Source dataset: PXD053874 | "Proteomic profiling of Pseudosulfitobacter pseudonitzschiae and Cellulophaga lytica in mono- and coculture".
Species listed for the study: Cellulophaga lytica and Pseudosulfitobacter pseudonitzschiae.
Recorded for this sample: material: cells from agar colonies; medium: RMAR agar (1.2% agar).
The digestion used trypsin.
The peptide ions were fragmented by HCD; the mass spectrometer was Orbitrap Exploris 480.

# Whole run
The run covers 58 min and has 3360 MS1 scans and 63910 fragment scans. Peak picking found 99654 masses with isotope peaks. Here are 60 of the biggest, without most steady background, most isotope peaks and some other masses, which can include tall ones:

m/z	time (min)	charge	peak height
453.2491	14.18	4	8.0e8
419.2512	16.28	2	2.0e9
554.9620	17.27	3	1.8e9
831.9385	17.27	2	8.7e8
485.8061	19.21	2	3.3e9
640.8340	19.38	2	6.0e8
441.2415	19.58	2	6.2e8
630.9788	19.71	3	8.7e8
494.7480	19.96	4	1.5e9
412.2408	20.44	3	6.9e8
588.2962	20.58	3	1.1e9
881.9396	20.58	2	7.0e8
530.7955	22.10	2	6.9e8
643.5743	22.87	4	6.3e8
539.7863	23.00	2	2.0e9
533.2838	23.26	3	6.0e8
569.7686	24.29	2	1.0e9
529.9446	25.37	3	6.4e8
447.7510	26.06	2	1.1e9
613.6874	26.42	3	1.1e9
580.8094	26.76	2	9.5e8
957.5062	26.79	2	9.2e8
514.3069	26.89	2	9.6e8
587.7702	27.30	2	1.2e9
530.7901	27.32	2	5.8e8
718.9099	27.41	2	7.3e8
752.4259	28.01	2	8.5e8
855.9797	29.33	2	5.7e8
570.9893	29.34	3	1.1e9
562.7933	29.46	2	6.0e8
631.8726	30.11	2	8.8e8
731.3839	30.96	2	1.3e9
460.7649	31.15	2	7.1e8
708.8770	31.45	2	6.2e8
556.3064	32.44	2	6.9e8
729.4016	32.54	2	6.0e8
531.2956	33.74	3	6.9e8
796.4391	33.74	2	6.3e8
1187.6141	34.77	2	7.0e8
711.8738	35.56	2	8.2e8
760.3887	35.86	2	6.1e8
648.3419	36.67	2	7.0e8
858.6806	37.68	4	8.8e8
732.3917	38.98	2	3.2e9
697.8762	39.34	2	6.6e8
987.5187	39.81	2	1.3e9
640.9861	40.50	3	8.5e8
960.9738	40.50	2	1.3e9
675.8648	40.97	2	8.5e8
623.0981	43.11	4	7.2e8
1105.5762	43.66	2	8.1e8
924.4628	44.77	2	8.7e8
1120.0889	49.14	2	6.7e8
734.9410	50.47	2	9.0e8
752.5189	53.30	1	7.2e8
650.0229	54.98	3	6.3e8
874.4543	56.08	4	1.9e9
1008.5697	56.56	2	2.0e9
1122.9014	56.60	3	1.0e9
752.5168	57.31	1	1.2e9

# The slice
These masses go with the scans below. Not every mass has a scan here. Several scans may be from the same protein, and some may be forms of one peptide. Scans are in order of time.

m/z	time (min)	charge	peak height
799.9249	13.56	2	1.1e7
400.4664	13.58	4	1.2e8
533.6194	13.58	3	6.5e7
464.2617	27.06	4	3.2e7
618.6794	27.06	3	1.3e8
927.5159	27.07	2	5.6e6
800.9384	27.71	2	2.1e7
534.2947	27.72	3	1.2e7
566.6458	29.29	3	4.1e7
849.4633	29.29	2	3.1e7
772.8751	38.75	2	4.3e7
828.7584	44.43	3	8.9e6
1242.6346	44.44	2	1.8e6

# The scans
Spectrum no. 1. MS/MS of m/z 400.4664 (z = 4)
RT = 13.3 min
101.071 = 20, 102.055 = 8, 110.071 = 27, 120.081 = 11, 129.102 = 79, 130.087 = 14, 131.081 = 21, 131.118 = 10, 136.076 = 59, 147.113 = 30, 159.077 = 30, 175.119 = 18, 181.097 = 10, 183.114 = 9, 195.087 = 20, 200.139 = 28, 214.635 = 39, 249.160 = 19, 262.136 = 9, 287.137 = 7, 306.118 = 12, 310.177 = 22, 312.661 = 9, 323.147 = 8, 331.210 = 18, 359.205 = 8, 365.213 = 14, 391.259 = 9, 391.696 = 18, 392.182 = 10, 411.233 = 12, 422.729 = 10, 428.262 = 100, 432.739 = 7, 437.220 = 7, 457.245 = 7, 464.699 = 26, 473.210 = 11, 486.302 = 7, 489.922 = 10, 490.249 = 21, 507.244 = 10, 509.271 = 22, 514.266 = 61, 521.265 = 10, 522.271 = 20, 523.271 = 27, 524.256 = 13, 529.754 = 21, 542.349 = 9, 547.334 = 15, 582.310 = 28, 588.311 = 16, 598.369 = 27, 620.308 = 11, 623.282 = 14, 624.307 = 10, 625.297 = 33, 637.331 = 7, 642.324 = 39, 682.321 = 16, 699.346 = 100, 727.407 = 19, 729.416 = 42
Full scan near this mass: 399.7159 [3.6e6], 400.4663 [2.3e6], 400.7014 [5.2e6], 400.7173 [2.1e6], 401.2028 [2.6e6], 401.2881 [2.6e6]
Labelled peaks: 175.119: y1, 331.210: y3, 428.262: y4, 214.635: y4²⁺, 598.369: y6, 727.407: y7, 432.739: y8²⁺, 582.310: y11²⁺, 529.754: b10²⁺, 411.233: y4-NH3, 642.324: y12-NH3²⁺, 323.147: QGH internal, 623.282: PTTHEG internal, 101.071: immonium Q, 102.055: immonium E, 110.071: immonium H
Candidate sequences:
#1 LQGHPTTHEGLPGVR - 0.99
Source protein: Transketolase (Celly_0398, F0RIA7)
Likely also present: TGQGFYK (2+, m/z 400.70): 147.113: y1, 159.077: b2, 287.137: b3, 310.177: y2, 457.245: y3, 514.266: y4, 699.346: y6

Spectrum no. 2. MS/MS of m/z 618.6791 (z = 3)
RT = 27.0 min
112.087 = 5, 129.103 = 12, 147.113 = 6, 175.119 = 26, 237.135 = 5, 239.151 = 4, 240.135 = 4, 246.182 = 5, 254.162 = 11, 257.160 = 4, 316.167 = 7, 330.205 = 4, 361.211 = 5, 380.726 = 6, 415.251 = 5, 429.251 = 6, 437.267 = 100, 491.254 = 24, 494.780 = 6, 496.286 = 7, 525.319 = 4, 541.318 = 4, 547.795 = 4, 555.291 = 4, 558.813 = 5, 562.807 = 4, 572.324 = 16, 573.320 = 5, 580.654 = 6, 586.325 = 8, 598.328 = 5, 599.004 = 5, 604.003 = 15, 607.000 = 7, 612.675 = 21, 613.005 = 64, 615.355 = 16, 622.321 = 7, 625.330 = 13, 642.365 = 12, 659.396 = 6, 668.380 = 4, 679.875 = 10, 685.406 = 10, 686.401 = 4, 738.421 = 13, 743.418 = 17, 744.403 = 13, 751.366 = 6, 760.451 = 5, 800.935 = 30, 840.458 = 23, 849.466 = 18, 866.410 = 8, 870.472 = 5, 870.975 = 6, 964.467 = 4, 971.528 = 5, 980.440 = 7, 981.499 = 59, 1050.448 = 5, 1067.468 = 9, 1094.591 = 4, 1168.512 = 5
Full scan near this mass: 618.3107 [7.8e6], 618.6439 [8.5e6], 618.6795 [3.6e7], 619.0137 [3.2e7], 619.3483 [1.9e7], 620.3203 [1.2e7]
Labelled peaks: 175.119: y1, 659.396: y5, 330.205: y5²⁺, 760.451: y6, 380.726: y6²⁺, 437.267: y7²⁺, 494.780: y8²⁺, 558.813: y9²⁺, 615.355: y10²⁺, 679.875: y11²⁺, 744.403: y12²⁺, 800.935: y13²⁺, 586.325: y14³⁺, 254.162: b2, 496.286: b4, 625.330: b5, 738.421: b6, 981.499: b8, 491.254: b8²⁺, 1094.591: b9, 547.795: b9²⁺, 598.328: b10²⁺, 840.458: b14²⁺, 541.318: y4-NH3, 642.365: y5-NH3, 743.418: y6-NH3, 971.528: y8-NH3, 870.472: y14-NH3²⁺, 237.135: b2-NH3, 240.135: b4-NH3²⁺, 964.467: b8-NH3, 612.675: prec-H2O³⁺, 613.005: prec-NH3³⁺, 112.087: immonium R-NH3, 870.975: y14-NH3²⁺ M+1
Candidate sequences:
#1 PRLEELQDLTTQVRR - 0.99
Source protein: Transketolase (Celly_0398, F0RIA7)

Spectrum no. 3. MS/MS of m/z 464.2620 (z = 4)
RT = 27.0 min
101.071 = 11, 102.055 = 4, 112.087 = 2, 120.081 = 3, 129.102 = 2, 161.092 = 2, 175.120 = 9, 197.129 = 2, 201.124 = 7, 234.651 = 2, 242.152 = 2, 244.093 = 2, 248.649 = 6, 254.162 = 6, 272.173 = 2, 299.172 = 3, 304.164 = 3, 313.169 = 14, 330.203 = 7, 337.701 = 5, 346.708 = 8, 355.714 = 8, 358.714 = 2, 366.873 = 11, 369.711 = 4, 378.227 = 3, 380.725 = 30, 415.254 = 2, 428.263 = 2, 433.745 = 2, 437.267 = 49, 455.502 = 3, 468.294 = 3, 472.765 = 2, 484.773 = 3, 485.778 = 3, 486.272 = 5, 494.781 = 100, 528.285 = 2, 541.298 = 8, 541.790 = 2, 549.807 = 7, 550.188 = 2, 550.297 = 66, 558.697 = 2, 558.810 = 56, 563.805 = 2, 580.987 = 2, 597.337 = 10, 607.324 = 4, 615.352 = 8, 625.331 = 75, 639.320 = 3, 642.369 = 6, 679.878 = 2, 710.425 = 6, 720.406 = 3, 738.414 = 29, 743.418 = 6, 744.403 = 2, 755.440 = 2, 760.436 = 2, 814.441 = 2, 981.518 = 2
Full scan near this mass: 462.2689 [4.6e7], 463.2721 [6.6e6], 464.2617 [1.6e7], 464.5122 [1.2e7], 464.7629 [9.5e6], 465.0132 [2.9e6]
The same neutral mass as scan 2, at another charge and at about the same time. Shared peaks include that scan's y6, y6²⁺, y7²⁺, y8²⁺, y9²⁺, y10²⁺, y11²⁺ and y12²⁺.
Labelled peaks: 175.120: y1, 330.203: y5²⁺, 760.436: y6, 380.725: y6²⁺, 437.267: y7²⁺, 494.781: y8²⁺, 558.810: y9²⁺, 615.352: y10²⁺, 679.878: y11²⁺, 744.403: y12²⁺, 254.162: b2, 248.649: b4²⁺, 625.331: b5, 313.169: b5²⁺, 738.414: b6, 369.711: b6²⁺, 433.745: b7²⁺, 981.518: b8, 642.369: y5-NH3, 743.418: y6-NH3, 428.263: y7-H2O²⁺, 485.778: y8-H2O²⁺, 486.272: y8-NH3²⁺, 549.807: y9-H2O²⁺, 550.297: y9-NH3²⁺, 607.324: b5-H2O, 304.164: b5-H2O²⁺, 720.406: b6-H2O, 597.337: a5, 710.425: a6, 242.152: LQ internal, 244.093: QD internal, 101.071: immonium Q, 102.055: immonium E, 112.087: immonium R-NH3
Candidate sequences:
#1 PRLEELQDLTTQVRR - 0.99
Source protein: Transketolase (Celly_0398, F0RIA7)

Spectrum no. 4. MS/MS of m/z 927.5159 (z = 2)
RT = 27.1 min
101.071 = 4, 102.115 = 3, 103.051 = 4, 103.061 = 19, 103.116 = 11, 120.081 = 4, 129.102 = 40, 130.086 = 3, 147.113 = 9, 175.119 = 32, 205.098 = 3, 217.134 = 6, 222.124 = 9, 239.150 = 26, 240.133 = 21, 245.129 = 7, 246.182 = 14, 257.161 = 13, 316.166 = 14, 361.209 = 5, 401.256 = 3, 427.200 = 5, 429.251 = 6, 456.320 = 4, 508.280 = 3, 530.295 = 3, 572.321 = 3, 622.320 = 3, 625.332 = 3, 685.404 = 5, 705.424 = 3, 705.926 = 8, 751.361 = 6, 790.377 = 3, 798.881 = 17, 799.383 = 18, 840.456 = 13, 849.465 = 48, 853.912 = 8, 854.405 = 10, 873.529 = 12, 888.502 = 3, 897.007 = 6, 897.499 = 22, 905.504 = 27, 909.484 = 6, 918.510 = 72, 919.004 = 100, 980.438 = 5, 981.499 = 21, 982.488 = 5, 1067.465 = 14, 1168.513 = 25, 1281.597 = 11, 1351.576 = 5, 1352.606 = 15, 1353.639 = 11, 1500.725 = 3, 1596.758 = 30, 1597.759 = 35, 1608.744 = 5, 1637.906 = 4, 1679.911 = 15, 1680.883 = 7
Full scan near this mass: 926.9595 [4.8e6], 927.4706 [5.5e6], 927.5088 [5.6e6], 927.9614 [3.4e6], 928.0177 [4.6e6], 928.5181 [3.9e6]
The same neutral mass as scan 3, in a different charge state and at about the same time. Recurring here: that scan's b5, b8 and y1.
Labelled peaks: 175.119: y1, 873.529: y7, 625.332: b5, 981.499: b8, 1679.911: b14, 840.456: b14²⁺, 918.510: prec-H2O²⁺, 919.004: prec-NH3²⁺, 101.071: immonium Q
Candidate sequences:
#1 PRLEELQDLTTQVRR - 0.60
#2 something else - 0.40
Source protein: Transketolase (Celly_0398, F0RIA7), if the peptide is right

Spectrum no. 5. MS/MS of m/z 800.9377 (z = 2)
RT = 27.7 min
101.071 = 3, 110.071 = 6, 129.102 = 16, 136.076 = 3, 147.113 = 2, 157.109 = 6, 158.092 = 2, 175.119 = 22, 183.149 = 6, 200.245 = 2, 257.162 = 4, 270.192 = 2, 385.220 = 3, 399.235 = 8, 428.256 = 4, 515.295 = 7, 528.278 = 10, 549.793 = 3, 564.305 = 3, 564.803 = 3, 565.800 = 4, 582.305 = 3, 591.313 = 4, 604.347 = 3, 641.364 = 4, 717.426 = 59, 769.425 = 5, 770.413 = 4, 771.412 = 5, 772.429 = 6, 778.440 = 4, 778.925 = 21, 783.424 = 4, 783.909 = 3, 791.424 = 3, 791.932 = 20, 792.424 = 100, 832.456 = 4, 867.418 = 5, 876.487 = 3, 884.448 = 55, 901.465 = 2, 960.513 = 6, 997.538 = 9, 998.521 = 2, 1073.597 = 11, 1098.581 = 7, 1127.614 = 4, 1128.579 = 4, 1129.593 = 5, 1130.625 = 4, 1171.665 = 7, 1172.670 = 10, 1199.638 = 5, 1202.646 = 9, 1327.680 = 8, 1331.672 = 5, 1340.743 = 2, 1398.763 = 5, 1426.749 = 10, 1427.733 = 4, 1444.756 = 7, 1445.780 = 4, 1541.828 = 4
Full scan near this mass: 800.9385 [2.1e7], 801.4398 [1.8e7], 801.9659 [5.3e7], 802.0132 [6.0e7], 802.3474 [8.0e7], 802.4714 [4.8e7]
Labelled peaks: 175.119: y1, 604.347: y5, 717.426: y6, 832.456: y7, 960.513: y8, 1073.597: y9, 1202.646: y10, 1331.672: y11, 1444.756: y12, 270.192: b2, 399.235: b3, 528.278: b4, 641.364: b5, 769.425: b6, 385.220: b6²⁺, 884.448: b7, 997.538: b8, 1098.581: b9, 549.793: b9²⁺, 1199.638: b10, 1327.680: b11, 1426.749: b12, 157.109: y1-H2O, 158.092: y1-NH3, 257.162: y2-NH3, 1427.733: y12-NH3, 867.418: b7-NH3, 591.313: b10-H2O²⁺, 1398.763: a12, 791.932: prec-H2O²⁺, 792.424: prec-NH3²⁺, 101.071: immonium Q
Candidate sequences:
#1 RLEELQDLTTQVR - 0.99
Source protein: Transketolase (Celly_0398, F0RIA7)

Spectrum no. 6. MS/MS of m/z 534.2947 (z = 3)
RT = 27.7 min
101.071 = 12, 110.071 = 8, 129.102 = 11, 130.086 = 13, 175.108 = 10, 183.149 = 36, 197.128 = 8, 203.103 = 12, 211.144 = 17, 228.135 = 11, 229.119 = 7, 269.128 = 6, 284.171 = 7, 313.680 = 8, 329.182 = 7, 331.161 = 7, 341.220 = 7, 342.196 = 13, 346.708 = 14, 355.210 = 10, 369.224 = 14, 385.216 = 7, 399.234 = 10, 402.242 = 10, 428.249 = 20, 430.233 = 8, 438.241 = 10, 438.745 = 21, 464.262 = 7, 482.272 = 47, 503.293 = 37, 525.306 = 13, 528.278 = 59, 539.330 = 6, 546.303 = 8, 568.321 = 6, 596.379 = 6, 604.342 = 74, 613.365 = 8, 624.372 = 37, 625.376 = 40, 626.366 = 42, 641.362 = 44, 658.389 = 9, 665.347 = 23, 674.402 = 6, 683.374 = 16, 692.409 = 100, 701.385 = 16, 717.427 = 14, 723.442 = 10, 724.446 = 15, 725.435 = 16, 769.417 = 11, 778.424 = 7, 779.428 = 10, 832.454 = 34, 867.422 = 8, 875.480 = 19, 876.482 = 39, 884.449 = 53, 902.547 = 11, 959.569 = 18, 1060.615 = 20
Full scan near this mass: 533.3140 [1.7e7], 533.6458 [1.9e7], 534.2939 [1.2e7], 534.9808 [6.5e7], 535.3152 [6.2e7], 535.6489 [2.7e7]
The same neutral mass as scan 5, at another charge and at about the same time. Recurring here: scan 5's b4, b5, b6, b6²⁺, b7, y5, y6 and y7.
Labelled peaks: 402.242: y3, 503.293: y4, 604.342: y5, 717.427: y6, 832.454: y7, 399.234: b3, 528.278: b4, 641.362: b5, 769.417: b6, 385.216: b6²⁺, 884.449: b7, 867.422: b7-NH3, 613.365: a5, 329.182: TQV internal, 331.161: TTQ internal, 430.233: TTQV internal, 101.071: immonium Q
Candidate sequences:
#1 RLEELQDLTTQVR - 0.99
Source protein: Transketolase (Celly_0398, F0RIA7)

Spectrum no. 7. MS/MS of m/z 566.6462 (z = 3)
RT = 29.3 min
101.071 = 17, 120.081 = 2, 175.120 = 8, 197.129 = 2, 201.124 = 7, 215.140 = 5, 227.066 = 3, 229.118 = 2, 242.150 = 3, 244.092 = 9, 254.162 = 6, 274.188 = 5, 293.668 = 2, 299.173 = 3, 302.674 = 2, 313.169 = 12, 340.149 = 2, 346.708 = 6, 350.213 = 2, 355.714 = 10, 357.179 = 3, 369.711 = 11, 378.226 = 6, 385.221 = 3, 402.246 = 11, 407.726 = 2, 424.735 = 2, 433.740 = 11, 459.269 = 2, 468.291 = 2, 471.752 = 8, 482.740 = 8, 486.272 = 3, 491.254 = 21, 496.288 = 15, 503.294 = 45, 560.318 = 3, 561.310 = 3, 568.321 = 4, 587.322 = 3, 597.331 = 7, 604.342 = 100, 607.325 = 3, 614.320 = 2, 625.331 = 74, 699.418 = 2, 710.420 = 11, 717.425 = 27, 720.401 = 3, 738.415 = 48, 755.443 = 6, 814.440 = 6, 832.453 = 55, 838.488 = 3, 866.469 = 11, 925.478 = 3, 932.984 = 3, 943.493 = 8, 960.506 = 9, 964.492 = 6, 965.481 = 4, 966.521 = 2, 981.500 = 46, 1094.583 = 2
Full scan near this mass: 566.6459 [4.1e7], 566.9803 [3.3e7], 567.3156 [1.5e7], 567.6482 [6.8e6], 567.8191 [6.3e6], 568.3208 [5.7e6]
Compared with scan 6, the neutral mass is about 97.05 Da heavier. The peaks in common include scan 6's y3, y4, y5, y6 and y7. Shifted by that mass, divided by the ion's charge: scan 6's b3 to 496.288 (b4 here), b4 to 625.331 (b5 here), b5 to 738.415 (b6 here), b6 to 866.469 (b7 here), b6²⁺ to 433.740 (b7²⁺ here).
Labelled peaks: 175.120: y1, 274.188: y2, 402.246: y3, 503.294: y4, 604.342: y5, 302.674: y5²⁺, 717.425: y6, 832.453: y7, 960.506: y8, 254.162: b2, 496.288: b4, 625.331: b5, 313.169: b5²⁺, 738.415: b6, 369.711: b6²⁺, 866.469: b7, 433.740: b7²⁺, 981.500: b8, 491.254: b8²⁺, 1094.583: b9, 385.221: y3-NH3, 486.272: y4-NH3, 293.668: y5-H2O²⁺, 699.418: y6-H2O, 814.440: y7-H2O, 407.726: y7-H2O²⁺, 943.493: y8-NH3, 471.752: y8-H2O²⁺, 607.325: b5-H2O, 720.401: b6-H2O, 424.735: b7-H2O²⁺, 482.740: b8-NH3²⁺, 468.291: a4, 710.420: a6, 197.129: LT-H2O internal, 201.124: DL-CO internal, 215.140: LT internal, 229.118: DL internal, 242.150: LQ internal, 244.092: QD internal, 357.179: LQD internal, 101.071: immonium Q
Candidate sequences:
#1 PRLEELQDLTTQVR - 0.99
Source protein: Transketolase (Celly_0398, F0RIA7)

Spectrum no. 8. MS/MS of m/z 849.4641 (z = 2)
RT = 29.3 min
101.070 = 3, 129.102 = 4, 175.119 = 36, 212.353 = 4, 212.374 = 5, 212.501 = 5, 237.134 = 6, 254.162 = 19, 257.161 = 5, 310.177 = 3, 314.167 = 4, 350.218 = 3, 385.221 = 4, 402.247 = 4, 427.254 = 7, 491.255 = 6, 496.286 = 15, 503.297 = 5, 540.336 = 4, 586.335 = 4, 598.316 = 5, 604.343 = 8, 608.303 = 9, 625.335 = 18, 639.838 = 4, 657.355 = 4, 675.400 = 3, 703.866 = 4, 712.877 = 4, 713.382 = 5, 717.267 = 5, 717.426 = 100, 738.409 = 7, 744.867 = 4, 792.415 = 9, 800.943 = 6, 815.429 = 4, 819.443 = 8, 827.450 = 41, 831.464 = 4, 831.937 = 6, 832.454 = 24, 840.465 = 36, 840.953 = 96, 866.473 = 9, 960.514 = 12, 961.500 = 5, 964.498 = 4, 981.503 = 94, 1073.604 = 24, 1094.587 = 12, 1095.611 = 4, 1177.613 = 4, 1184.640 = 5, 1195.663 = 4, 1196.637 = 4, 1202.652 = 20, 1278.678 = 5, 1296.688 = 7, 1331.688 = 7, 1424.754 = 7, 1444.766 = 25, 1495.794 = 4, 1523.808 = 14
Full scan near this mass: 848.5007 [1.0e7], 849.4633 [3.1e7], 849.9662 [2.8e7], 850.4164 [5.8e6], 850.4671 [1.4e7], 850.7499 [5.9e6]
The same neutral mass as scan 7, at another charge and at about the same time. Recurring here: scan 7's b9, y1, y3, y4, y5, y6, y7 and y8.
Labelled peaks: 175.119: y1, 402.247: y3, 503.297: y4, 604.343: y5, 717.426: y6, 832.454: y7, 960.514: y8, 1073.604: y9, 1202.652: y10, 1331.688: y11, 1444.766: y12, 800.943: y13²⁺, 254.162: b2, 496.286: b4, 625.335: b5, 738.409: b6, 866.473: b7, 981.503: b8, 491.255: b8²⁺, 1094.587: b9, 598.316: b10²⁺, 1296.688: b11, 1424.754: b12, 712.877: b12²⁺, 1523.808: b13, 257.161: y2-NH3, 385.221: y3-NH3, 586.335: y5-H2O, 815.429: y7-NH3, 1184.640: y10-H2O, 792.415: y13-NH3²⁺, 237.134: b2-NH3, 350.218: b3-NH3, 608.303: b5-NH3, 1177.613: b10-H2O, 1278.678: b11-H2O, 639.838: b11-H2O²⁺, 703.866: b12-H2O²⁺, 840.465: prec-H2O²⁺, 840.953: prec-NH3²⁺, 101.070: immonium Q, 713.382: b12²⁺ M+1
Candidate sequences:
#1 PRLEELQDLTTQVR - 0.99
Source protein: Transketolase (Celly_0398, F0RIA7)

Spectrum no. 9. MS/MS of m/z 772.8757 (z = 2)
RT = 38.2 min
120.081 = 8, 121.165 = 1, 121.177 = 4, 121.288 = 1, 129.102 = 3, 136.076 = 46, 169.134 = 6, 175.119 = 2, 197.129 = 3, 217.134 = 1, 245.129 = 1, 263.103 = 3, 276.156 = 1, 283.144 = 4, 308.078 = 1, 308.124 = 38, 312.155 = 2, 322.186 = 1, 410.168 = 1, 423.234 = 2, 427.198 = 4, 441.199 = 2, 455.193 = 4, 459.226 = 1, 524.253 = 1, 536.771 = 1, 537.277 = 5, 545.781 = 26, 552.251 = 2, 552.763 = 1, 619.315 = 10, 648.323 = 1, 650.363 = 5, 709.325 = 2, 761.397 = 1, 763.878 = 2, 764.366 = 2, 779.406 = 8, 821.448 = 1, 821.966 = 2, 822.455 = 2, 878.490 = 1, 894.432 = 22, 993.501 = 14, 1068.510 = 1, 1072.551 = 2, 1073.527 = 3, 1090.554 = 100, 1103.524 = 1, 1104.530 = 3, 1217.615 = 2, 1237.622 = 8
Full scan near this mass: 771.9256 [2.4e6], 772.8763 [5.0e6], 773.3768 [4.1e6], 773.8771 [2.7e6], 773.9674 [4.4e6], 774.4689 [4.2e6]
Labelled peaks: 175.119: y1, 322.186: y2, 423.234: y3, 537.277: y4, 650.363: y5, 779.406: y6, 894.432: y7, 993.501: y8, 1090.554: y9, 545.781: y9²⁺, 1237.622: y10, 619.315: y10²⁺, 308.124: b3, 455.193: b4, 552.251: b5, 761.397: y6-H2O, 1072.551: y9-H2O, 1073.527: y9-NH3, 536.771: y9-H2O²⁺, 427.198: a4, 524.253: a5, 764.366: prec-NH3²⁺, 169.134: PV-CO internal, 197.129: PV internal, 217.134: FP-CO internal, 245.129: FP internal, 312.155: PVD internal, 441.199: PVDE internal, 459.226: FPVD internal, 120.081: immonium F, 136.076: immonium Y
Candidate sequences:
#1 SGYFPVDELNTFR - 0.99
Source protein: Transketolase (Celly_0398, F0RIA7)

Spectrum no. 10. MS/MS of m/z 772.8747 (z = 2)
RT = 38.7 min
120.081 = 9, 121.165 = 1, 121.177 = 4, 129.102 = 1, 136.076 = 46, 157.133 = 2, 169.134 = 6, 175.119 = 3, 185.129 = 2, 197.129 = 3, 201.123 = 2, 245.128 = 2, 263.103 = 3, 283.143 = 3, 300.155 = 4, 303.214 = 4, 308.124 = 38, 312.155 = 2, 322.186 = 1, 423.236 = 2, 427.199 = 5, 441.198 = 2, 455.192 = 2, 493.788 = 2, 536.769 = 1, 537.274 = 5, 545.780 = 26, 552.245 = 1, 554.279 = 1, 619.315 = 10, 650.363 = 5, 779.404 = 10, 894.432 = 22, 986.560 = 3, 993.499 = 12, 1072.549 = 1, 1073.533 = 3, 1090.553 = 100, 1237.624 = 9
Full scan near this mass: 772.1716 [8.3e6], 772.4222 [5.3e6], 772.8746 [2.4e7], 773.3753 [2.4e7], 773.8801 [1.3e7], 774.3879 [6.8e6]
The same precursor as scan 9. Recurring here: that scan's y5, y6, y7, y8, y9, y9²⁺, y10 and y10²⁺.
Labelled peaks: 175.119: y1, 322.186: y2, 423.236: y3, 537.274: y4, 650.363: y5, 779.404: y6, 894.432: y7, 993.499: y8, 1090.553: y9, 545.780: y9²⁺, 1237.624: y10, 619.315: y10²⁺, 308.124: b3, 455.192: b4, 552.245: b5, 1072.549: y9-H2O, 1073.533: y9-NH3, 427.199: a4, 169.134: PV-CO internal, 197.129: PV internal, 245.128: FP internal, 312.155: PVD internal, 441.198: PVDE internal, 554.279: PVDEL internal, 120.081: immonium F, 136.076: immonium Y
Candidate sequences:
#1 SGYFPVDELNTFR - 0.99
Source protein: Transketolase (Celly_0398, F0RIA7)

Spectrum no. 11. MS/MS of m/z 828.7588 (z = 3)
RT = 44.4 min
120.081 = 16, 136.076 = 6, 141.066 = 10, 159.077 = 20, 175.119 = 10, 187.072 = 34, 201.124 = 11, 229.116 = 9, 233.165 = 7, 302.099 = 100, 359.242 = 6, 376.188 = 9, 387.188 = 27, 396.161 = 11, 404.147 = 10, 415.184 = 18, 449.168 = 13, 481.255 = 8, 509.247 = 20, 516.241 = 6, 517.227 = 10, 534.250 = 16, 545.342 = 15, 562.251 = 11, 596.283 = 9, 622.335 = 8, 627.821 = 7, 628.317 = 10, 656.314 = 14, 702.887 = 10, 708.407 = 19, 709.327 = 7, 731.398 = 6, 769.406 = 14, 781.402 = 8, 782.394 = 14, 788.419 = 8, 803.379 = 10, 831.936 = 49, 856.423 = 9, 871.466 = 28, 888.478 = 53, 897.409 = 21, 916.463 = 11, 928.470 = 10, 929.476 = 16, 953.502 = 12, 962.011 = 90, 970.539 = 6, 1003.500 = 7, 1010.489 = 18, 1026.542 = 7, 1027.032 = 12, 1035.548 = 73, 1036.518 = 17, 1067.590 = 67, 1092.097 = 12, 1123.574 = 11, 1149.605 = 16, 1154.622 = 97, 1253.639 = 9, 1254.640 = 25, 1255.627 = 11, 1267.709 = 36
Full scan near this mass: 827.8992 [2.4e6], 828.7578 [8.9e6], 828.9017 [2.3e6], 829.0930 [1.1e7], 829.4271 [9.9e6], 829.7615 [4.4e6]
Labelled peaks: 175.119: y1, 359.242: y3, 545.342: y5, 708.407: y6, 871.466: y7, 970.539: y8, 1067.590: y9, 1154.622: y10, 1267.709: y11, 702.887: y12²⁺, 731.398: y13²⁺, 788.419: y14²⁺, 831.936: y15²⁺, 888.478: y16²⁺, 962.011: y17²⁺, 1035.548: y18²⁺, 1092.097: y19²⁺, 1149.605: y20²⁺, 187.072: b2, 302.099: b3, 415.184: b4, 562.251: b5, 709.327: b6, 953.502: y8-NH3, 1026.542: y18-H2O²⁺, 1027.032: y18-NH3²⁺, 159.077: a2, 387.188: a4, 201.124: LS internal, 229.116: DL internal, 376.188: DLF internal, 396.161: SNGH internal, 120.081: immonium F, 136.076: immonium Y
Candidate sequences:
#1 GEDLFFLSNGHISPVYYSVLAR - 0.99
Source protein: Transketolase (Celly_0398, F0RIA7)

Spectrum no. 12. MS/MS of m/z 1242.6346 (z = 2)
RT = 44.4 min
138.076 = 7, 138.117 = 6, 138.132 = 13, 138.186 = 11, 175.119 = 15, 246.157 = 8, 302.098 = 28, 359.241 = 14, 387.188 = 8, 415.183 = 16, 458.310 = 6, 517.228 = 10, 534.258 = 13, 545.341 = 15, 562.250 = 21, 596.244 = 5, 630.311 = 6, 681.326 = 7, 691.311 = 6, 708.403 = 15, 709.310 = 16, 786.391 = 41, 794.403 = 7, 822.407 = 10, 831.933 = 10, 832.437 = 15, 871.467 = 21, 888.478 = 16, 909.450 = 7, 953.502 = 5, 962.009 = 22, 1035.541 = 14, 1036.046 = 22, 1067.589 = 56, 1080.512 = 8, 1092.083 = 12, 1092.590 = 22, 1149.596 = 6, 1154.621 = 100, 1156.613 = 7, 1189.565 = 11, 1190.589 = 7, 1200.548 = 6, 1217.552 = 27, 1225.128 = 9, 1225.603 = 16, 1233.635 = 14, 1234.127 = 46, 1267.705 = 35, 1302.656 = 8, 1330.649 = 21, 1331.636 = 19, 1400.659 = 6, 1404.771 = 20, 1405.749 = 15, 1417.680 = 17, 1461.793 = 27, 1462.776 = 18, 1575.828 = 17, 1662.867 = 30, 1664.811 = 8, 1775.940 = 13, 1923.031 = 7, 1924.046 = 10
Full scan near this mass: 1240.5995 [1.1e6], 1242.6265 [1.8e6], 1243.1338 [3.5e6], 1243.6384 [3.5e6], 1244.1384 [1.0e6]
The same neutral mass as scan 11, in a different charge state and at about the same time. The peaks in common include that scan's y10, y11, y15²⁺, y16²⁺, y17²⁺, y18²⁺, y19²⁺ and y20²⁺.
Labelled peaks: 175.119: y1, 246.157: y2, 359.241: y3, 458.310: y4, 545.341: y5, 708.403: y6, 871.467: y7, 1067.589: y9, 1154.621: y10, 1267.705: y11, 1404.771: y12, 1461.793: y13, 1575.828: y14, 1662.867: y15, 831.933: y15²⁺, 1775.940: y16, 888.478: y16²⁺, 1923.031: y17, 962.009: y17²⁺, 1035.541: y18²⁺, 1092.083: y19²⁺, 1149.596: y20²⁺, 302.098: b3, 415.183: b4, 562.250: b5, 709.310: b6, 822.407: b7, 909.450: b8, 1080.512: b10, 1217.552: b11, 1330.649: b12, 1417.680: b13, 953.502: y8-NH3, 691.311: b6-H2O, 1200.548: b11-NH3, 1400.659: b13-NH3, 387.188: a4, 534.258: a5, 681.326: a6, 1189.565: a11, 1302.656: a12, 1233.635: prec-H2O²⁺, 1234.127: prec-NH3²⁺, 832.437: y15²⁺ M+1, 1036.046: y18²⁺ M+1, 1092.590: y19²⁺ M+1, 1924.046: y17 M+1
Candidate sequences:
#1 GEDLFFLSNGHISPVYYSVLAR - 0.99
Source protein: Transketolase (Celly_0398, F0RIA7)

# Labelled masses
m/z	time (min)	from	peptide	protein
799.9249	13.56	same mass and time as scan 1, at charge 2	LQGHPTTHEGLPGVR	Transketolase (F0RIA7)
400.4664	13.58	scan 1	LQGHPTTHEGLPGVR	Transketolase (F0RIA7)
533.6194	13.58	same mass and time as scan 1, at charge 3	LQGHPTTHEGLPGVR	Transketolase (F0RIA7)
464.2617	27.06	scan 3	PRLEELQDLTTQVRR	Transketolase (F0RIA7)
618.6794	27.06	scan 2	PRLEELQDLTTQVRR	Transketolase (F0RIA7)
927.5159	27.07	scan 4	PRLEELQDLTTQVRR (uncertain)	Transketolase (F0RIA7), if the peptide is right
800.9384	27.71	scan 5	RLEELQDLTTQVR	Transketolase (F0RIA7)
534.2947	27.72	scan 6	RLEELQDLTTQVR	Transketolase (F0RIA7)
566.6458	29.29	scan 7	PRLEELQDLTTQVR	Transketolase (F0RIA7)
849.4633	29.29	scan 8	PRLEELQDLTTQVR	Transketolase (F0RIA7)
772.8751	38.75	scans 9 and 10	SGYFPVDELNTFR	Transketolase (F0RIA7)
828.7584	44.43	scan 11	GEDLFFLSNGHISPVYYSVLAR	Transketolase (F0RIA7)
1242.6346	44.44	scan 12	GEDLFFLSNGHISPVYYSVLAR	Transketolase (F0RIA7)

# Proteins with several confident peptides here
- Scans 1, 2, 3, 5, 6, 7, 8, 9, 10, 11 and 12: 6 peptides of Transketolase (Celly_0398, F0RIA7). These scans cover residues 2-16, 60-94 and 100-114 of its 281 residues. Scan 4 may belong here too.